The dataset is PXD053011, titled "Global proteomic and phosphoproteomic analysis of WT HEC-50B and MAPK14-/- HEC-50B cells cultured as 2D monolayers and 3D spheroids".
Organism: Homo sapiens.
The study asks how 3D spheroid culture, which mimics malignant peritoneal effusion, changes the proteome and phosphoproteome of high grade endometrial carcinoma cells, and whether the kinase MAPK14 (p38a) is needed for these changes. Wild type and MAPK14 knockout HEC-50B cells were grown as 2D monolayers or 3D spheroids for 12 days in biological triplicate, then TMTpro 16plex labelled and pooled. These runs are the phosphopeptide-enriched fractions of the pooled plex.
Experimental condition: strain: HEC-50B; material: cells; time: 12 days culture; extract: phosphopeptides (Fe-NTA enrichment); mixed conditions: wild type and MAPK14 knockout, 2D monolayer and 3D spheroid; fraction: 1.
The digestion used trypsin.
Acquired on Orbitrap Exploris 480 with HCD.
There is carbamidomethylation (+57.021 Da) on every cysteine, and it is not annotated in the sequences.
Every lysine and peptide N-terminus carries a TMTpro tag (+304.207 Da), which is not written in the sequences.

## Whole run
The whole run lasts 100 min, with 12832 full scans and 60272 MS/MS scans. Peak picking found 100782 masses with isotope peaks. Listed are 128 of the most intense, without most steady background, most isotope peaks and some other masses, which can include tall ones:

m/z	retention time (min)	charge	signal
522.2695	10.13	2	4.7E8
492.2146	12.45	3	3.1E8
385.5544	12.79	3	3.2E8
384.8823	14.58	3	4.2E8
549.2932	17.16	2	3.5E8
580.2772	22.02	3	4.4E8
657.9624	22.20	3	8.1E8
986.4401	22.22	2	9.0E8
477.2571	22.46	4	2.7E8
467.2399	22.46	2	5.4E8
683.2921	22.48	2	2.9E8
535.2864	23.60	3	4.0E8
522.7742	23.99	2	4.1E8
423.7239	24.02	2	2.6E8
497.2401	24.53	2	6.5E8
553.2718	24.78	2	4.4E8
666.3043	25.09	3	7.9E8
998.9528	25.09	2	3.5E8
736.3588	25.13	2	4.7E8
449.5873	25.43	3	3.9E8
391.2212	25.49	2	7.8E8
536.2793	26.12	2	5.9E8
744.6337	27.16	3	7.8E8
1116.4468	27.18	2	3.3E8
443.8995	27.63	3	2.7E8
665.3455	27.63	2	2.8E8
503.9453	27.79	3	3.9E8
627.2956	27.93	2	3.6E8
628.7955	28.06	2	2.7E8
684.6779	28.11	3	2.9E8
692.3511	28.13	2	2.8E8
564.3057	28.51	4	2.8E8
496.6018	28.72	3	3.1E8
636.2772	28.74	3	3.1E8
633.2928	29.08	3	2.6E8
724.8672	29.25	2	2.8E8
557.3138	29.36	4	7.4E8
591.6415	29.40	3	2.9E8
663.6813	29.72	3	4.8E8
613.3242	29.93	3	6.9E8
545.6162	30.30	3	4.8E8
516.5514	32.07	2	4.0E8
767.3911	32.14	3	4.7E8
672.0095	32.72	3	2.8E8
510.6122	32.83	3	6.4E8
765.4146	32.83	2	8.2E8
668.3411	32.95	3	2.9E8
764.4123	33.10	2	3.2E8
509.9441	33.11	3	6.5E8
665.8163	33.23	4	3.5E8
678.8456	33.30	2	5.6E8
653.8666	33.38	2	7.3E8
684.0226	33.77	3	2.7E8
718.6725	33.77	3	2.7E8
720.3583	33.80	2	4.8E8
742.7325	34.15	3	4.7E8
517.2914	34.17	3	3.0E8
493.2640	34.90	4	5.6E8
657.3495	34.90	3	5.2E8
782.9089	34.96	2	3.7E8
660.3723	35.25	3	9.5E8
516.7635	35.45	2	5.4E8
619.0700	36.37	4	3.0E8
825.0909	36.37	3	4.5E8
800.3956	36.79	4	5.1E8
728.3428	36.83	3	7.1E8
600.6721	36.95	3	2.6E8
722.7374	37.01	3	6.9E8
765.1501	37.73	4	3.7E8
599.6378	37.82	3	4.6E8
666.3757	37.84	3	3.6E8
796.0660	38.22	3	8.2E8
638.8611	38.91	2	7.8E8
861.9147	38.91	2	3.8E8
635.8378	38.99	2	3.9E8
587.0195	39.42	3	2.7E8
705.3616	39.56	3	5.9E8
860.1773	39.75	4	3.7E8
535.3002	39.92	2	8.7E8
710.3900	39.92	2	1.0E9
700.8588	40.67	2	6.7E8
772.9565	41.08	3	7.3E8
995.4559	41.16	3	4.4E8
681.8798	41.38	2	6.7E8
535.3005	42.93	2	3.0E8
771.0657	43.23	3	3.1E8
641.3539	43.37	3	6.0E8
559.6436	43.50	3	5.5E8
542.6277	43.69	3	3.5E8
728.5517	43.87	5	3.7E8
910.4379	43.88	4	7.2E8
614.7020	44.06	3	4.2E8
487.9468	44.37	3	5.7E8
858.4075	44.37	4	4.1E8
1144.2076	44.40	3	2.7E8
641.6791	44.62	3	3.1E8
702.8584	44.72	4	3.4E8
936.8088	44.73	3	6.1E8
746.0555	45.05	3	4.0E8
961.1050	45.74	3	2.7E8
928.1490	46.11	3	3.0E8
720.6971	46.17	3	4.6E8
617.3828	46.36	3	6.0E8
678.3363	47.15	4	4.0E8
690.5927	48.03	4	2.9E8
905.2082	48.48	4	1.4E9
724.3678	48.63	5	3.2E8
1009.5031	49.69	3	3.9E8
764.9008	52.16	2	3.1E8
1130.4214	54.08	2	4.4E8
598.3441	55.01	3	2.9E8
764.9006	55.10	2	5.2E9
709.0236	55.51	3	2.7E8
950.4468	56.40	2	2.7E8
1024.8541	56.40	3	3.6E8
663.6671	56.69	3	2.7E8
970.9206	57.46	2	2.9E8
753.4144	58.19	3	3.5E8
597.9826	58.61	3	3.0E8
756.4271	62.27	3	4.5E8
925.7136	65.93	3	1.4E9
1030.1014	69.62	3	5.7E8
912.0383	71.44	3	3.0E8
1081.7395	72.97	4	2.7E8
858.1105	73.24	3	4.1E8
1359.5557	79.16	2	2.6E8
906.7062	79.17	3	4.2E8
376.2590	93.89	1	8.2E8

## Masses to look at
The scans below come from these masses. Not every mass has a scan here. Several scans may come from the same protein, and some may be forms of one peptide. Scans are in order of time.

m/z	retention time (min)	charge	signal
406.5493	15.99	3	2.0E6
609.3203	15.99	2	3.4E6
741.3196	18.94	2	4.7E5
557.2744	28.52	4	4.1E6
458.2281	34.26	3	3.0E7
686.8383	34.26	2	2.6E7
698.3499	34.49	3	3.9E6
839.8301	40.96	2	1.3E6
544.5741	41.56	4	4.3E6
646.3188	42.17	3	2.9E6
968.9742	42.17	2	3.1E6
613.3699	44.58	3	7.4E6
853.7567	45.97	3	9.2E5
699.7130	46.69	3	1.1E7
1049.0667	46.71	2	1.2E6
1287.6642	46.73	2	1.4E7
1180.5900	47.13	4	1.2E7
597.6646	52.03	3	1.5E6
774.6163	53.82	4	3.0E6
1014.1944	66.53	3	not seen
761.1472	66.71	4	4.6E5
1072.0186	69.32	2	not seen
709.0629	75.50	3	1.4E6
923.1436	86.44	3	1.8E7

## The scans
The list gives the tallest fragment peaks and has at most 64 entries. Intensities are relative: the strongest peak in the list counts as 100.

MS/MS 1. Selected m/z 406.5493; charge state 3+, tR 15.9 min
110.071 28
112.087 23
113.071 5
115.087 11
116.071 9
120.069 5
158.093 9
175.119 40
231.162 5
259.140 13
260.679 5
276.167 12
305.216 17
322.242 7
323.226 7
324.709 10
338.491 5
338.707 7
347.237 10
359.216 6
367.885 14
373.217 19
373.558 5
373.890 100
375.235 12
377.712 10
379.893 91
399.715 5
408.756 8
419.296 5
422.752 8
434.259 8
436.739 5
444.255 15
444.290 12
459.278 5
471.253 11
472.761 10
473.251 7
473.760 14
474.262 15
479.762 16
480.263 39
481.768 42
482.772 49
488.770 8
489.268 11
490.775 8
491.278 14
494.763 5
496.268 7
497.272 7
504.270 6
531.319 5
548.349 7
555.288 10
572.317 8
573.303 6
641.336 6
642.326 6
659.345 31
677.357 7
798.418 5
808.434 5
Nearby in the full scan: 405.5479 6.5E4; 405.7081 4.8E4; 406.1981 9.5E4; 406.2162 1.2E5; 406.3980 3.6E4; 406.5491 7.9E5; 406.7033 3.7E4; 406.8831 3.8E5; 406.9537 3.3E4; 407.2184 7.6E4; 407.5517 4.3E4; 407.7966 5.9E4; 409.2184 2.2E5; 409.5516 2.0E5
Assigned peaks:
| m/z | ion |
|---|---|
| 175.119 | y1+ +R |
| 276.167 | y2+ +T |
| 375.235 | y3+ +V |
| 231.162 | b1++ +R |
| 548.349 | b2+ +S |
| 338.707 | b3++ +Q |
| 158.093 | y1-NH3+ |
| 259.140 | y2-NH3+ |
| 444.255 | y4-H3PO4+ |
| 572.317 | y5-H3PO4+ |
| 659.345 | y6-H3PO4+ |
| 531.319 | b2-NH3+ |
| 373.217 | b4-H3PO4++ |
| 422.752 | b5-H3PO4++ |
| 373.890 | precursor-H3PO4+++ |
| 112.087 | immonium R-NH3 |
| 305.216 | intact tag |
Candidate sequences:
1) RSQS[+79.9663]VTR (99%)

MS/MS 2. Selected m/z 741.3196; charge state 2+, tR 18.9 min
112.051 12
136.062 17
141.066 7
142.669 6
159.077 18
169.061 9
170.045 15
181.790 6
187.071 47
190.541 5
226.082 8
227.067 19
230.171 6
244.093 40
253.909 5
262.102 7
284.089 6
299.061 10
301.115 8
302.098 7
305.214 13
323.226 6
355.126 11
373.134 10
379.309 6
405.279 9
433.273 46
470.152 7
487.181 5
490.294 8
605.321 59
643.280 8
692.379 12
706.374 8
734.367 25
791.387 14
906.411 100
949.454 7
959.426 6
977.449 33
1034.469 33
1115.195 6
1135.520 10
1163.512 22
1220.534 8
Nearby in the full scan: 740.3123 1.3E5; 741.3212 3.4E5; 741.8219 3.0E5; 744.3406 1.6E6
Assigned peaks:
| m/z | ion |
|---|---|
| 262.102 | y2+ +EN |
| 433.273 | b1+ +Q |
| 490.294 | b2+ +G |
| 605.321 | b3+ +D |
| 734.367 | b4+ +E |
| 791.387 | b5+ +G |
| 906.411 | b6+ +D |
| 977.449 | b7+ +A |
| 1034.469 | b8+ +G |
| 1163.512 | b9+ +E |
| 1220.534 | b10+ +G |
| 244.093 | y2-H2O+ |
| 301.115 | y3-H2O+ |
| 302.098 | y3-NH3+ |
| 487.181 | y5-H2O+ |
| 405.279 | a1+ |
| 949.454 | a7+ |
| 1135.520 | a9+ |
| 159.077 | int. EG-CO |
| 169.061 | int. EG-H2O |
| 187.071 | int. EG |
| 373.134 | int. EGDA |
| 305.214 | intact tag |
Candidate sequences:
1) QGDEGDAGEGEN (99%)

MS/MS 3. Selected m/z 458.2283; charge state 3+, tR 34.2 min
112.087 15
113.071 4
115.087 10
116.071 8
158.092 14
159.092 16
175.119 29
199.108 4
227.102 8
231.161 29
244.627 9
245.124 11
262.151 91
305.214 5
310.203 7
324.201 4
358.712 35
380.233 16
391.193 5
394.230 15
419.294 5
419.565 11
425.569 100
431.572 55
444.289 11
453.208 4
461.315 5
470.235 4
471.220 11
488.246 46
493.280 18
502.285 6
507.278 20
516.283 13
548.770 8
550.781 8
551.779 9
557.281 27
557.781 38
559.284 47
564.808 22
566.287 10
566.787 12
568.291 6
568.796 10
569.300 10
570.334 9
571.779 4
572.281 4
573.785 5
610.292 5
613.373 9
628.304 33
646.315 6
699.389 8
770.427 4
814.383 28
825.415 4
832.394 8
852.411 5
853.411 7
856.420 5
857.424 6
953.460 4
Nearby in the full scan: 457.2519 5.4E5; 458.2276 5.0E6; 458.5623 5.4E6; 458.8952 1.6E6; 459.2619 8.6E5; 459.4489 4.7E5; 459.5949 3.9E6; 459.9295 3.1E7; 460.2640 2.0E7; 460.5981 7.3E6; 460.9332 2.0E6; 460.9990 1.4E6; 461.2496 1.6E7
Assigned peaks:
| m/z | ion |
|---|---|
| 175.119 | y1+ +R |
| 262.151 | y2+ +S |
| 391.193 | y3+ +E |
| 488.246 | y4+ +P |
| 244.627 | y4++ |
| 559.284 | y5+ +A |
| 461.315 | b1+ +R |
| 231.161 | b1++ |
| 324.201 | b2++ +W |
| 158.092 | y1-NH3+ |
| 245.124 | y2-NH3+ |
| 470.235 | y4-H2O+ |
| 471.220 | y4-NH3+ |
| 628.304 | y6-H3PO4+ |
| 358.712 | b3-H3PO4++ |
| 394.230 | b4-H3PO4++ |
| 507.278 | b6-H3PO4++ |
| 425.569 | precursor-H3PO4+++ |
| 199.108 | int. PE-CO |
| 227.102 | int. PE |
| 112.087 | immonium R-NH3 |
| 159.092 | immonium W |
| 305.214 | intact tag |
Candidate sequences:
1) RWS[+79.9663]APESR (99%)

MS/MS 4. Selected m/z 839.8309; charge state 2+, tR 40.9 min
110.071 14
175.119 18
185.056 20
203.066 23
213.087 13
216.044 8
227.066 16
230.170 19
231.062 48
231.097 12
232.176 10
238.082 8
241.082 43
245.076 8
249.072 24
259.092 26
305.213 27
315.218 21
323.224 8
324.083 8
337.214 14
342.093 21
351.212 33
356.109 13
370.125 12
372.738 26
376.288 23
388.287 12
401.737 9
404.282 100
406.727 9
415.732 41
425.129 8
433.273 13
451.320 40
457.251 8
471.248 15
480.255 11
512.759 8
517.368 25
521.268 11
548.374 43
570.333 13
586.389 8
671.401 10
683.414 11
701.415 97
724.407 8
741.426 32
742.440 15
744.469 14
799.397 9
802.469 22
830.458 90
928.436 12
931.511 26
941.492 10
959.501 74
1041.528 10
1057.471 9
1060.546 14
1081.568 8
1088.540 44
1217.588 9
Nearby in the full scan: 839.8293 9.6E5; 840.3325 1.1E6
Assigned peaks:
| m/z | ion |
|---|---|
| 249.072 | y2+ +DD |
| 404.282 | b1+ +V |
| 517.368 | b2+ +I |
| 799.397 | b4+ +S[+79.9663]D |
| 928.436 | b5+ +E |
| 1057.471 | b6+ +E |
| 231.062 | y2-H2O+ |
| 586.389 | b3-H3PO4+ |
| 701.415 | b4-H3PO4+ |
| 830.458 | b5-H3PO4+ |
| 959.501 | b6-H3PO4+ |
| 1088.540 | b7-H3PO4+ |
| 1217.588 | b8-H3PO4+ |
| 376.288 | a1+ |
| 227.066 | int. DE-H2O |
| 231.097 | int. EE-CO |
| 241.082 | int. EE-H2O |
| 245.076 | int. DE |
| 259.092 | int. EE |
| 305.213 | intact tag |
Candidate sequences:
1) VIS[+79.9663]DEEEEDDD (99%)

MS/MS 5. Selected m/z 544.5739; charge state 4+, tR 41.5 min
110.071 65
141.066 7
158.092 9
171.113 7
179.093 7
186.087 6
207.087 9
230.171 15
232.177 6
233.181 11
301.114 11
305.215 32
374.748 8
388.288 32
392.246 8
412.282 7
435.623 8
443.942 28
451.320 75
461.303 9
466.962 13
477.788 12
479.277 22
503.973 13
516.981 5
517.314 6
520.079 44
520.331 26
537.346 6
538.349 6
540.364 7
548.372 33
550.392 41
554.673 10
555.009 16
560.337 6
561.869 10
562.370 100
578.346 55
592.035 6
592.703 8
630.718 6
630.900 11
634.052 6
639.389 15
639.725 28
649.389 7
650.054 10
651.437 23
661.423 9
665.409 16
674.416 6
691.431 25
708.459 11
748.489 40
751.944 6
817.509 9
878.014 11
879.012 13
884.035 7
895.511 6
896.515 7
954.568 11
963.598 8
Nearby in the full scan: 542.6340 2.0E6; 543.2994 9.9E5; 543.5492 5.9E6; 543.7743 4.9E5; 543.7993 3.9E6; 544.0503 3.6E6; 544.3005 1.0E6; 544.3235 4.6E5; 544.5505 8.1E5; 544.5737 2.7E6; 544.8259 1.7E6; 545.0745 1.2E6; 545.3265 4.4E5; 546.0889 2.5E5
Assigned peaks:
| m/z | ion |
|---|---|
| 451.320 | y1+ +K |
| 550.392 | y2+ +V |
| 651.437 | y3+ +T |
| 748.489 | y4+ +P |
| 374.748 | y4++ |
| 392.246 | b1+ +S |
| 479.277 | b2+ +S |
| 578.346 | b3+ +V |
| 691.431 | b4+ +I |
| 562.370 | b5++ +K |
| 630.900 | b6++ +H |
| 817.509 | y5-H3PO4+ |
| 954.568 | y6-H3PO4+ |
| 477.788 | y6-H3PO4++ |
| 560.337 | b3-H2O+ |
| 665.409 | b7-H3PO4++ |
| 520.079 | precursor-H3PO4++++ |
| 110.071 | immonium H |
| 305.215 | intact tag |
| 520.331 | precursor-H3PO4++++ iso1 |
Candidate sequences:
1) SSVIKHS[+79.9663]PTVK (99%)

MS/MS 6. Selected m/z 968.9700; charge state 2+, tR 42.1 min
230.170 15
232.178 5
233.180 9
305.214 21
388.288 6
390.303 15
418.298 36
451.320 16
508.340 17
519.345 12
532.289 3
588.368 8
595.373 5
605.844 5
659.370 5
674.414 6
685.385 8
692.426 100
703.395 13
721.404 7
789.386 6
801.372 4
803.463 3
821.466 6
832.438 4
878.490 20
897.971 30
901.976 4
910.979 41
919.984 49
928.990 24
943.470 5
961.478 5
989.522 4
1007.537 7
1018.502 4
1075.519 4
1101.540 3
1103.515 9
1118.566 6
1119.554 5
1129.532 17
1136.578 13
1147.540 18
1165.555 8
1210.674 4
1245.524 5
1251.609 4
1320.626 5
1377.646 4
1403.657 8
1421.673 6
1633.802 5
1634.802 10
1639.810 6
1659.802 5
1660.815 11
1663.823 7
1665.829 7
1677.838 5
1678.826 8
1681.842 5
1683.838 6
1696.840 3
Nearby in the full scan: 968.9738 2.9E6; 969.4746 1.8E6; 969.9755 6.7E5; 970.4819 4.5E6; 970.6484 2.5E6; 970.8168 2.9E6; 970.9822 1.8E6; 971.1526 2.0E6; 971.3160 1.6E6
Assigned peaks:
| m/z | ion |
|---|---|
| 451.320 | y1+ +K |
| 508.340 | y2+ +G |
| 595.373 | y3+ +S |
| 692.426 | y4+ +P |
| 821.466 | y5+ +E |
| 878.490 | y6+ +G |
| 1007.537 | y7+ +E |
| 1136.578 | y8+ +E |
| 1251.609 | y9+ +D |
| 418.298 | b1+ +L |
| 519.345 | b2+ +T |
| 801.372 | b4+ +S[+79.9663]D |
| 1245.524 | b8+ |
| 674.414 | y4-H2O+ |
| 803.463 | y5-H2O+ |
| 989.522 | y7-H2O+ |
| 1118.566 | y8-H2O+ |
| 1119.554 | y8-NH3+ |
| 1320.626 | y10-H3PO4+ |
| 1421.673 | y11-H3PO4+ |
| 588.368 | b3-H3PO4+ |
| 703.395 | b4-H3PO4+ |
| 832.438 | b5-H3PO4+ |
| 961.478 | b6-H3PO4+ |
| 1018.502 | b7-H3PO4+ |
| 1147.540 | b8-H3PO4+ |
| 390.303 | a1+ |
| 919.984 | precursor-H3PO4++ |
| 305.214 | intact tag |
Candidate sequences:
1) LTS[+79.9663]DEEGEPSGK (99%)

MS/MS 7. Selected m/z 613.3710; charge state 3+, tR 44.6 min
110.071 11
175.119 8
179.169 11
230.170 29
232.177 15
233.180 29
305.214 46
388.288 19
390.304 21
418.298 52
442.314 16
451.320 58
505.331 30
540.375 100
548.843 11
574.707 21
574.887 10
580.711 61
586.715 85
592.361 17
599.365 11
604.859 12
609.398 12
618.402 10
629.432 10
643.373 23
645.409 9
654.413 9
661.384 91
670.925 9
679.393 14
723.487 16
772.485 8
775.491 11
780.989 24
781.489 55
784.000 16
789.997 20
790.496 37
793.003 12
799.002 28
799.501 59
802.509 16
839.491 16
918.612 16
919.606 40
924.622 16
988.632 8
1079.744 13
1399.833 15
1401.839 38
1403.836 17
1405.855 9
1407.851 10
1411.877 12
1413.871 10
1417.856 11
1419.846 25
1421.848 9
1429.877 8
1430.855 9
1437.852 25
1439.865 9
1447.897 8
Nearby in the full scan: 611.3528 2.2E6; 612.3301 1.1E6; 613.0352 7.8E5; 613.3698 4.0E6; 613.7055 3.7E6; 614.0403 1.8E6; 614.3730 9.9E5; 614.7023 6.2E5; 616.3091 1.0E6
Assigned peaks:
| m/z | ion |
|---|---|
| 451.320 | y1+ +K |
| 442.314 | y2++ +K |
| 1079.744 | y4+ +PV |
| 540.375 | y4++ |
| 418.298 | b1+ +L |
| 505.331 | b2+ +S |
| 592.361 | b3+ +S |
| 574.887 | y5-H3PO4++ |
| 618.402 | y6-H3PO4++ |
| 661.384 | b4-H3PO4+ |
| 645.409 | b7-H3PO4++ |
| 390.304 | a1+ |
| 580.711 | precursor-H3PO4+++ |
| 629.432 | int. PVK |
| 305.214 | intact tag |
Candidate sequences:
1) LSSS[+79.9663]PVKK (99%)

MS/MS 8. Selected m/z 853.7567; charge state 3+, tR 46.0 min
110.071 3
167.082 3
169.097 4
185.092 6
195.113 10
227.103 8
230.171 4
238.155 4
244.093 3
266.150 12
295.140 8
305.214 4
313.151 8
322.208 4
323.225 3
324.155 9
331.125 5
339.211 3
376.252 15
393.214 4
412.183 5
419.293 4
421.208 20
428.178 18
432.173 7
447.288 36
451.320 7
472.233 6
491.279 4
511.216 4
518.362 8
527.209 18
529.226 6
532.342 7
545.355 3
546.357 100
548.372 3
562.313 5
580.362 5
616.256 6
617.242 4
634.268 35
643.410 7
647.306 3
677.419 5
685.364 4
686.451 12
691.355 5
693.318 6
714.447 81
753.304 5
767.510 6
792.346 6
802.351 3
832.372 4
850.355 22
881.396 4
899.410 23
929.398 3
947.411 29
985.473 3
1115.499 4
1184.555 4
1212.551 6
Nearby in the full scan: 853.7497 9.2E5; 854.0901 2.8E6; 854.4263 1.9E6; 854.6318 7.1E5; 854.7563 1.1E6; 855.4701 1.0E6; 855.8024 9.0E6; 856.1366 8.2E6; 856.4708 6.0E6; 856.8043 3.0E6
Assigned peaks:
| m/z | ion |
|---|---|
| 634.268 | y6+ |
| 802.351 | y8+ +PA |
| 899.410 | y9+ +P |
| 376.252 | b1+ +A |
| 447.288 | b2+ +A |
| 546.357 | b3+ +V |
| 643.410 | b4+ +P |
| 714.447 | b5+ +A |
| 432.173 | y4-H2O+ |
| 616.256 | y6-H2O+ |
| 617.242 | y6-NH3+ |
| 881.396 | y9-H2O+ |
| 419.293 | a2+ |
| 518.362 | a3+ |
| 686.451 | a5+ |
| 167.082 | int. PS-H2O |
| 169.097 | int. PA |
| 185.092 | int. PS |
| 195.113 | int. PP |
| 227.103 | int. PE |
| 244.093 | int. QD |
| 266.150 | int. PAP |
| 295.140 | int. PSQ-H2O |
| 313.151 | int. PSQ |
| 324.155 | int. PPE |
| 331.125 | int. SQD |
| 412.183 | int. PEGQ |
| 421.208 | int. PPPE |
| 428.178 | int. PSQD |
| 527.209 | int. PEGQD |
| 529.226 | int. PSQDT |
| 647.306 | int. PPPEPE |
| 305.214 | intact tag |
Candidate sequences:
1) AAVPAPPPEPEGQDPPAPSQDTS (90%)

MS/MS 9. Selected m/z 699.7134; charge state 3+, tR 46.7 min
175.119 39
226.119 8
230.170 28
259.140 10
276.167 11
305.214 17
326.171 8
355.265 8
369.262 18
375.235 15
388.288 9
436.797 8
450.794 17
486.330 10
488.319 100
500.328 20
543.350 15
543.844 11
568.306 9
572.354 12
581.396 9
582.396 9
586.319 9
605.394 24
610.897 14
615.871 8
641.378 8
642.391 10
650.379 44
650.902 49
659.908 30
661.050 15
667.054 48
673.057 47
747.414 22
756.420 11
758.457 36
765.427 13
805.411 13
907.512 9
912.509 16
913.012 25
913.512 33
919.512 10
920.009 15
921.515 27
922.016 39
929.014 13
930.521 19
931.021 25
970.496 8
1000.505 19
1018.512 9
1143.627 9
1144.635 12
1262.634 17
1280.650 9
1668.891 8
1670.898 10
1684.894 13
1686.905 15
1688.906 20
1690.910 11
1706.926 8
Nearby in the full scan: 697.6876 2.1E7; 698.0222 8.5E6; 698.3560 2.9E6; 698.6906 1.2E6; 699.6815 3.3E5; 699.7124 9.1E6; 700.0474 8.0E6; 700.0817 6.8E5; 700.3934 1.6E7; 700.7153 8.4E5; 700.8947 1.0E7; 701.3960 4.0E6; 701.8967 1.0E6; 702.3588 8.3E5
Assigned peaks:
| m/z | ion |
|---|---|
| 175.119 | y1+ +R |
| 276.167 | y2+ +T |
| 375.235 | y3+ +V |
| 488.319 | y4+ +L |
| 369.262 | b1++ +K |
| 450.794 | b2++ +Y |
| 500.328 | b3++ +V |
| 543.844 | b4++ +S |
| 572.354 | b5++ +G |
| 615.871 | b6++ +S |
| 805.411 | b9++ +S[+79.9663]PD |
| 259.140 | y2-NH3+ |
| 586.319 | y5-NH3+ |
| 1000.505 | y10-H3PO4+ |
| 1262.634 | y12-H3PO4+ |
| 650.379 | b7-H3PO4++ |
| 756.420 | b9-H3PO4++ |
| 667.054 | precursor-H3PO4+++ |
| 326.171 | int. PDL |
| 305.214 | intact tag |
Candidate sequences:
1) KYVSGSS[+79.9663]PDLVTR (95%)

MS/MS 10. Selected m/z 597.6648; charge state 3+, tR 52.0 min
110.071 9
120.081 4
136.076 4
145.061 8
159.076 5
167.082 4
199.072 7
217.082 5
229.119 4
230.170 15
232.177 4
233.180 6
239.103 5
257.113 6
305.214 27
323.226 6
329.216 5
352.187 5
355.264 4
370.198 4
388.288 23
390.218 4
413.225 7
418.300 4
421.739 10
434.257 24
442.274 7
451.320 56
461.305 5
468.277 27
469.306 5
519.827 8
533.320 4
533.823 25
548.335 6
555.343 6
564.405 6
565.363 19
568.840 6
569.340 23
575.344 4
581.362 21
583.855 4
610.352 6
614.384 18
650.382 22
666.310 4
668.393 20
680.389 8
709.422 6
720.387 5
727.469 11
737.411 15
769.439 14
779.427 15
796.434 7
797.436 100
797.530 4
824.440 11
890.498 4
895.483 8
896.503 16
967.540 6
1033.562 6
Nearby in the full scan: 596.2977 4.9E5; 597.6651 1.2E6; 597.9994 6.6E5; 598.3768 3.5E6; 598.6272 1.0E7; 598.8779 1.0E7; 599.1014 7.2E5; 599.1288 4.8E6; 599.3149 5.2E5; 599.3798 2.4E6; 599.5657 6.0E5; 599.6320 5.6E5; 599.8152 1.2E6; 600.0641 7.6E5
Assigned peaks:
| m/z | ion |
|---|---|
| 451.320 | y1+ +K |
| 565.363 | y2+ +N |
| 680.389 | y3+ +D |
| 737.411 | y4+ +G |
| 824.440 | y5+ +S |
| 895.483 | y6+ +A |
| 468.277 | b1+ +Y |
| 581.362 | b2+ +L |
| 668.393 | b3+ +S |
| 797.436 | b4+ +E |
| 896.503 | b5+ +V |
| 967.540 | b6+ +A |
| 548.335 | y2-NH3+ |
| 720.387 | y4-NH3+ |
| 650.382 | b3-H2O+ |
| 779.427 | b4-H2O+ |
| 769.439 | a4+ |
| 145.061 | int. SG |
| 159.076 | int. AS |
| 199.072 | int. SE-H2O |
| 217.082 | int. SE |
| 229.119 | int. EV |
| 136.076 | immonium Y |
| 305.214 | intact tag |
Candidate sequences:
1) YLSEVASGDNK (99%)

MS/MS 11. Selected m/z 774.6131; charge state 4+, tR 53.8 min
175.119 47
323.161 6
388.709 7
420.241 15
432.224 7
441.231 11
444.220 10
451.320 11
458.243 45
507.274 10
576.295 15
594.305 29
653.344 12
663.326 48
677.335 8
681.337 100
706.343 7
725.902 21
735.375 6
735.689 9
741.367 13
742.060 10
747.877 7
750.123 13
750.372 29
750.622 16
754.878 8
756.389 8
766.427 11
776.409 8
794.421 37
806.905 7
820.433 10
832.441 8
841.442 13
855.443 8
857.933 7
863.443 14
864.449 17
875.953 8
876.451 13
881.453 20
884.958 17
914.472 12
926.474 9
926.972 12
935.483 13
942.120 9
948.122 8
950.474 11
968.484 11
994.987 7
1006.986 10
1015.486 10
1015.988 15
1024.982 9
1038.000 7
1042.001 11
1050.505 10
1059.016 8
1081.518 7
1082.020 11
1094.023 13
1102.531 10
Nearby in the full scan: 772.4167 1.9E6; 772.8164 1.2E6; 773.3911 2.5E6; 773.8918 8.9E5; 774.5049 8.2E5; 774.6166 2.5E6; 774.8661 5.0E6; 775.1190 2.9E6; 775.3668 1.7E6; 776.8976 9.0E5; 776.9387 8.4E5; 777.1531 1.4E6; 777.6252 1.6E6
Assigned peaks:
| m/z | ion |
|---|---|
| 175.119 | y1+ +R |
| 444.220 | y4+ +GPD |
| 458.243 | y8++ |
| 420.241 | b1+ +D |
| 507.274 | b2+ +S |
| 594.305 | b3+ +S |
| 681.337 | b4+ +S |
| 794.421 | b5+ +L |
| 881.453 | b6+ +S |
| 968.484 | b7+ +S |
| 756.389 | y13-H3PO4++ |
| 841.442 | y15-H3PO4++ |
| 884.958 | y16-H3PO4++ |
| 935.483 | y17-H3PO4++ |
| 1059.016 | y19-H3PO4++ |
| 1102.531 | y20-H3PO4++ |
| 576.295 | b3-H2O+ |
| 663.326 | b4-H2O+ |
| 776.409 | b5-H2O+ |
| 863.443 | b6-H2O+ |
| 950.474 | b7-H2O+ |
| 1042.001 | b17-H3PO4++ |
| 653.344 | a4+ |
| 766.427 | a5+ |
| 750.123 | precursor-H3PO4++++ |
| 750.372 | precursor-H3PO4++++ iso1 |
| 750.622 | precursor-H3PO4++++ iso2 |
Candidate sequences:
1) DSSSLSSCTSGILEERS[+79.9663]PAFRGPDR (99%)

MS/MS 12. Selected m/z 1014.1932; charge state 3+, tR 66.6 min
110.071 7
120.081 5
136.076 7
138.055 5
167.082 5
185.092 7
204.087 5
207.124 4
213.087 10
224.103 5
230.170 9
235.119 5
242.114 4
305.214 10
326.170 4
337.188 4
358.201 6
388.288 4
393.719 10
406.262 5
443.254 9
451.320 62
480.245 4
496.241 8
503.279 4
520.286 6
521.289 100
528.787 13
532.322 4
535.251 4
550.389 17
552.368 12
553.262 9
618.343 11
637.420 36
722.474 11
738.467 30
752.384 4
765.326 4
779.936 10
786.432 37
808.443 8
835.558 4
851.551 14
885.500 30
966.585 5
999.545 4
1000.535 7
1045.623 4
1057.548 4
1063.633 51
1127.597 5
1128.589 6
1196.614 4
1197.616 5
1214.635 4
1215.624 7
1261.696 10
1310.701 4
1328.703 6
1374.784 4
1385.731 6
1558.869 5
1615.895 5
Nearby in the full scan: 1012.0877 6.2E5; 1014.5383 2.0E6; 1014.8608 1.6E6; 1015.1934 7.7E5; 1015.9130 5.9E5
Assigned peaks:
| m/z | ion |
|---|---|
| 451.320 | y1+ +K |
| 550.389 | y2+ +V |
| 637.420 | y3+ +S |
| 738.467 | y4+ +T |
| 851.551 | y5+ +L |
| 966.585 | y6+ +D |
| 1063.633 | y7+ +P |
| 532.322 | y7++ |
| 406.262 | b1+ +T |
| 521.289 | b2+ +D |
| 618.343 | b3+ +P |
| 786.432 | b5+ +PA |
| 885.500 | b6+ +V |
| 999.545 | b7+ +N |
| 1127.597 | b9+ +GA |
| 1214.635 | b10+ +S |
| 1045.623 | y7-H2O+ |
| 1261.696 | y9-H3PO4+ |
| 1374.784 | y10-H3PO4+ |
| 1558.869 | y12-H3PO4+ |
| 779.936 | y12-H3PO4++ |
| 1615.895 | y13-H3PO4+ |
| 808.443 | y13-H3PO4++ |
| 503.279 | b2-H2O+ |
| 1196.614 | b10-H2O+ |
| 1197.616 | b10-NH3+ |
| 1310.701 | b11-NH3+ |
| 167.082 | int. PS-H2O |
| 185.092 | int. PS |
| 213.087 | int. DP |
| 224.103 | int. GPS-H2O |
| 242.114 | int. GPS |
| 326.170 | int. PDL |
| 305.214 | intact tag |
Candidate sequences:
1) TDPPAVNGASLGPSIS[+79.9663]EPDLTSVK (90%)
2) TDPPAVNGASLGPS[+79.9663]ISEPDLTSVK (5%)
The fragments leave the site open.

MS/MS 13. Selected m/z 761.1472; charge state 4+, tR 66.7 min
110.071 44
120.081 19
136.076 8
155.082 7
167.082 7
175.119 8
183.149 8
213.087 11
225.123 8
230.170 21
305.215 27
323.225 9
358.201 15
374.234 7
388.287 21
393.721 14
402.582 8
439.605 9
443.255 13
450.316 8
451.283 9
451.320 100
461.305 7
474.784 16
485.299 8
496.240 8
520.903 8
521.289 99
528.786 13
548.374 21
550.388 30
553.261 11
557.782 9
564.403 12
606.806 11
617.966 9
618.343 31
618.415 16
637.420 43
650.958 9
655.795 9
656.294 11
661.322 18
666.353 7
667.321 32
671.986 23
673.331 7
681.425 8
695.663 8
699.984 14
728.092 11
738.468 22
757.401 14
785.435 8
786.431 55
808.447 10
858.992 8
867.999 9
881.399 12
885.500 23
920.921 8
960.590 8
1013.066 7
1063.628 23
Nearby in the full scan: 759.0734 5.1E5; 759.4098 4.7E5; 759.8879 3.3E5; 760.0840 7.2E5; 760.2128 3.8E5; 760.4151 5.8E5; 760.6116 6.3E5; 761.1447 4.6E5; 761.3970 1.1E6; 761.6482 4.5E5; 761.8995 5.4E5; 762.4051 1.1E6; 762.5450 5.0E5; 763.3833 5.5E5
Assigned peaks:
| m/z | ion |
|---|---|
| 451.320 | y1+ +K |
| 550.388 | y2+ +V |
| 637.420 | y3+ +S |
| 738.468 | y4+ +T |
| 1063.628 | y7+ +PDL |
| 521.289 | b2+ +TD |
| 618.343 | b3+ +P |
| 786.431 | b5+ +PA |
| 885.500 | b6+ +V |
| 474.784 | y6-H2O++ |
| 808.447 | y13-H3PO4++ |
| 155.082 | int. GP |
| 213.087 | int. DP |
| 305.215 | intact tag |
Candidate sequences:
1) TDPPAVNGASLGPS[+79.9663]ISEPDLTSVK with an M+1 precursor (35%)
2) TDPPAVNGASLGPSIS[+79.9663]EPDLTSVK with an M+1 precursor (30%)
3) TDPPAVNGAS[+79.9663]LGPSISEPDLTSVK with an M+1 precursor (20%)
4) something else (15%)
The fragments leave the site open.

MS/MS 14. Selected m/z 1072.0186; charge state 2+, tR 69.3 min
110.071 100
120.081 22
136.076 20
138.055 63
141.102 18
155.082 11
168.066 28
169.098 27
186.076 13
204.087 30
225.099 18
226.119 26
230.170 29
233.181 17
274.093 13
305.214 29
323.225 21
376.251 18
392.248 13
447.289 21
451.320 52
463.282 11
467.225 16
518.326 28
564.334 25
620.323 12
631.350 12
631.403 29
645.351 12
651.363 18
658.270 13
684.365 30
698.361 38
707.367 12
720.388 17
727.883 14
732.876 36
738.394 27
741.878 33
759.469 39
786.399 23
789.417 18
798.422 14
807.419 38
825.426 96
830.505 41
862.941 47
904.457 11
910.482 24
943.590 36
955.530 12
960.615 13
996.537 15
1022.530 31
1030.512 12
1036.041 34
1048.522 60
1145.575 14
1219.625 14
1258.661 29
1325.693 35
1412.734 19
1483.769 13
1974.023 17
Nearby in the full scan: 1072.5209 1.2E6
Assigned peaks: no assignments
Candidate sequences: no confident match

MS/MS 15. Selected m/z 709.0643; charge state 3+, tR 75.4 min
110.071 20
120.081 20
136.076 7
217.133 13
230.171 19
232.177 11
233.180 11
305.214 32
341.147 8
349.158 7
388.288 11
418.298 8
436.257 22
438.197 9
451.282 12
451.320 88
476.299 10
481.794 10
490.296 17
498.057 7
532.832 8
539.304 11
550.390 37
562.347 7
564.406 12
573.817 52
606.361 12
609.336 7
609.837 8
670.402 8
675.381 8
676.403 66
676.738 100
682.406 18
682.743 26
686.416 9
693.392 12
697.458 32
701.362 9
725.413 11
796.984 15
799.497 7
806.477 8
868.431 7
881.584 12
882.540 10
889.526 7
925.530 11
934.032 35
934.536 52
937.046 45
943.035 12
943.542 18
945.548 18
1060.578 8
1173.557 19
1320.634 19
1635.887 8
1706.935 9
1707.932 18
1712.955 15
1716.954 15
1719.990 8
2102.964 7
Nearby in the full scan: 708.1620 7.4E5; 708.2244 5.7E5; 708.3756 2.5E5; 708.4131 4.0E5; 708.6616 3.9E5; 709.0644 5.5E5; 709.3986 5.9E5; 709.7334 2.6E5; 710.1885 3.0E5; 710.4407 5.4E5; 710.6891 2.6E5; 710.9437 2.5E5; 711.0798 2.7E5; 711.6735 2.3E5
Assigned peaks:
| m/z | ion |
|---|---|
| 451.320 | y1+ +K |
| 550.390 | y2+ +V |
| 697.458 | y3+ +F |
| 881.584 | y5+ +AL |
| 436.257 | b1+ +M |
| 606.361 | b3+ +LG |
| 693.392 | b4+ +S |
| 806.477 | b5+ +L |
| 481.794 | b6++ +R |
| 539.304 | b7++ +D |
| 675.381 | b4-H2O+ |
| 945.548 | b6-NH3+ |
| 1060.578 | b7-NH3+ |
| 573.817 | b8-H3PO4++ |
| 609.336 | b9-H3PO4++ |
| 676.403 | precursor-H3PO4+++ |
| 120.081 | immonium F |
| 305.214 | intact tag |
| 609.837 | b9-H3PO4++ iso1 |
| 676.738 | precursor-H3PO4+++ iso1 |
Candidate sequences:
1) MLGSLRDS[+79.9663]ALFVK (99%)

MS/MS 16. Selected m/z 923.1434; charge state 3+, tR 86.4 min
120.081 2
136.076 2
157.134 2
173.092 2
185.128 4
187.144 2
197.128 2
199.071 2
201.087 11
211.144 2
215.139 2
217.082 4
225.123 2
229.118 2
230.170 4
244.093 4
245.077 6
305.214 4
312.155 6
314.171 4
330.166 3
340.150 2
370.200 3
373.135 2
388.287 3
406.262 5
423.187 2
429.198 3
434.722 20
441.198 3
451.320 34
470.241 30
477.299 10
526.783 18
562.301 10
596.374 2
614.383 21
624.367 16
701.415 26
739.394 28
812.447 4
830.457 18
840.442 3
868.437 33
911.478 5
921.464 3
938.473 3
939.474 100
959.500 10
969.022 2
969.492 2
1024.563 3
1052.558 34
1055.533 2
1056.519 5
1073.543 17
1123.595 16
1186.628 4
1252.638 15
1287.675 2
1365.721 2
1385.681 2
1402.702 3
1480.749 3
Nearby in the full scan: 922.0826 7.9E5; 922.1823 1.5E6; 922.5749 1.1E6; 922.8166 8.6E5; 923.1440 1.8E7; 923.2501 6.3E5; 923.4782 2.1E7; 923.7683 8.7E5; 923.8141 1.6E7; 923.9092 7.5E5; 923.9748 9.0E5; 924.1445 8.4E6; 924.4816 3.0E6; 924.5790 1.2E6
Assigned peaks:
| m/z | ion |
|---|---|
| 451.320 | y1+ +K |
| 614.383 | y2+ +Y |
| 701.415 | y3+ +S |
| 830.457 | y4+ +E |
| 959.500 | y5+ +E |
| 1073.543 | y6+ +N |
| 1186.628 | y7+ +L |
| 1287.675 | y8+ +T |
| 1402.702 | y9+ +D |
| 406.262 | b1+ +T |
| 477.299 | b2+ +A |
| 624.367 | b3+ +F |
| 739.394 | b4+ +D |
| 868.437 | b5+ +E |
| 939.474 | b6+ +A |
| 1052.558 | b7+ +I |
| 1123.595 | b8+ +A |
| 1252.638 | b9+ +E |
| 1365.721 | b10+ +L |
| 1480.749 | b11+ +D |
| 812.447 | y4-H2O+ |
| 1055.533 | y6-H2O+ |
| 1056.519 | y6-NH3+ |
| 1385.681 | y9-NH3+ |
| 921.464 | b6-H2O+ |
| 596.374 | a3+ |
| 840.442 | a5+ |
| 911.478 | a6+ |
| 1024.563 | a7+ |
| 157.134 | int. AI-CO |
| 173.092 | int. EA-CO |
| 185.128 | int. AI |
| 187.144 | int. TL-CO |
| 197.128 | int. TL-H2O |
| 199.071 | int. DT-H2O |
| 201.087 | int. EA |
| 215.139 | int. TL |
| 217.082 | int. DT |
| 229.118 | int. LD |
| 244.093 | int. NE |
| 245.077 | int. DE |
| 312.155 | int. LDT-H2O |
| 314.171 | int. EAI |
| 330.166 | int. LDT |
| 373.135 | int. NEE |
| 429.198 | int. DEAI |
| 120.081 | immonium F |
| 136.076 | immonium Y |
| 305.214 | intact tag |
Candidate sequences:
1) TAFDEAIAELDTLNEESYK (99%)

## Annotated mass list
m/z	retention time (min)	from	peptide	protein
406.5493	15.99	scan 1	RSQS[+79.9663]VTR	CDC42EP4
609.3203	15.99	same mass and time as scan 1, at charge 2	RSQS[+79.9663]VTR	CDC42EP4
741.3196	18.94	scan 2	QGDEGDAGEGEN	YWHAB
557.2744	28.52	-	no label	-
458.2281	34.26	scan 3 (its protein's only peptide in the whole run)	RWS[+79.9663]APESR	ATXN1 (rests on one peptide)
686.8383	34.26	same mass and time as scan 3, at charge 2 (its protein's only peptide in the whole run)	RWS[+79.9663]APESR	ATXN1 (rests on one peptide)
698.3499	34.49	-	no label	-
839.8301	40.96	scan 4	VIS[+79.9663]DEEEEDDD	LEO1
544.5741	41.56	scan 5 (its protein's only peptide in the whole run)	SSVIKHS[+79.9663]PTVK	MADD (rests on one peptide)
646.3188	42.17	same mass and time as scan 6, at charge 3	LTS[+79.9663]DEEGEPSGK	LEO1
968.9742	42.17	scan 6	LTS[+79.9663]DEEGEPSGK	LEO1
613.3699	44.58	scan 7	LSSS[+79.9663]PVKK	CDC42EP4
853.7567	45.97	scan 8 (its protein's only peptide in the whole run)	AAVPAPPPEPEGQDPPAPSQDTS	BOD1 (rests on one peptide)
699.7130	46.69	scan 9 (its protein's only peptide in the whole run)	KYVSGSS[+79.9663]PDLVTR	PTPN14 (rests on one peptide)
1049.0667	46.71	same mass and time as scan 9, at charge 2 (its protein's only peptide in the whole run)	KYVSGSS[+79.9663]PDLVTR	PTPN14 (rests on one peptide)
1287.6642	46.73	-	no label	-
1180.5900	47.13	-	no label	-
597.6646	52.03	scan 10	YLSEVASGDNK	YWHAB
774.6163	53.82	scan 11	DSSSLSSCTSGILEERS[+79.9663]PAFRGPDR	CDC42EP4
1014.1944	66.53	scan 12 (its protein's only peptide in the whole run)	TDPPAVNGASLGPSIS[+79.9663]EPDLTSVK (site uncertain)	PTPN14 (rests on one peptide)
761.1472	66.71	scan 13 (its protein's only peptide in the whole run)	TDPPAVNGASLGPS[+79.9663]ISEPDLTSVK with an M+1 precursor (site uncertain)	PTPN14 (rests on one peptide)
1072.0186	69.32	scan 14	no label	-
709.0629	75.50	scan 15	MLGSLRDS[+79.9663]ALFVK	CDC42EP4
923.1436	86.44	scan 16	TAFDEAIAELDTLNEESYK	YWHAB

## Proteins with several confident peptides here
- Scans 1, 7, 11 and 15: 4 peptides of Cdc42 effector protein 4 (CDC42EP4, Q9H3Q1). These scans cover residues 88-94, 102-114, 139-146 and 306-330 of its 356 residues.
- Scans 2, 10 and 16: 3 peptides of 14-3-3 protein beta/alpha (YWHAB, P31946). These scans cover residues 130-140, 196-214 and 235-246 of its 246 residues.
- Scans 4 and 6: 2 peptides of RNA polymerase-associated protein LEO1 (LEO1, Q8WVC0). These scans cover residues 628-639 and 656-666 of its 666 residues.
- Scans 9, 12 and 13: 2 peptides of Tyrosine-protein phosphatase non-receptor type 14 (PTPN14, Q15678). These scans cover residues 588-600 and 794-817 of its 1187 residues.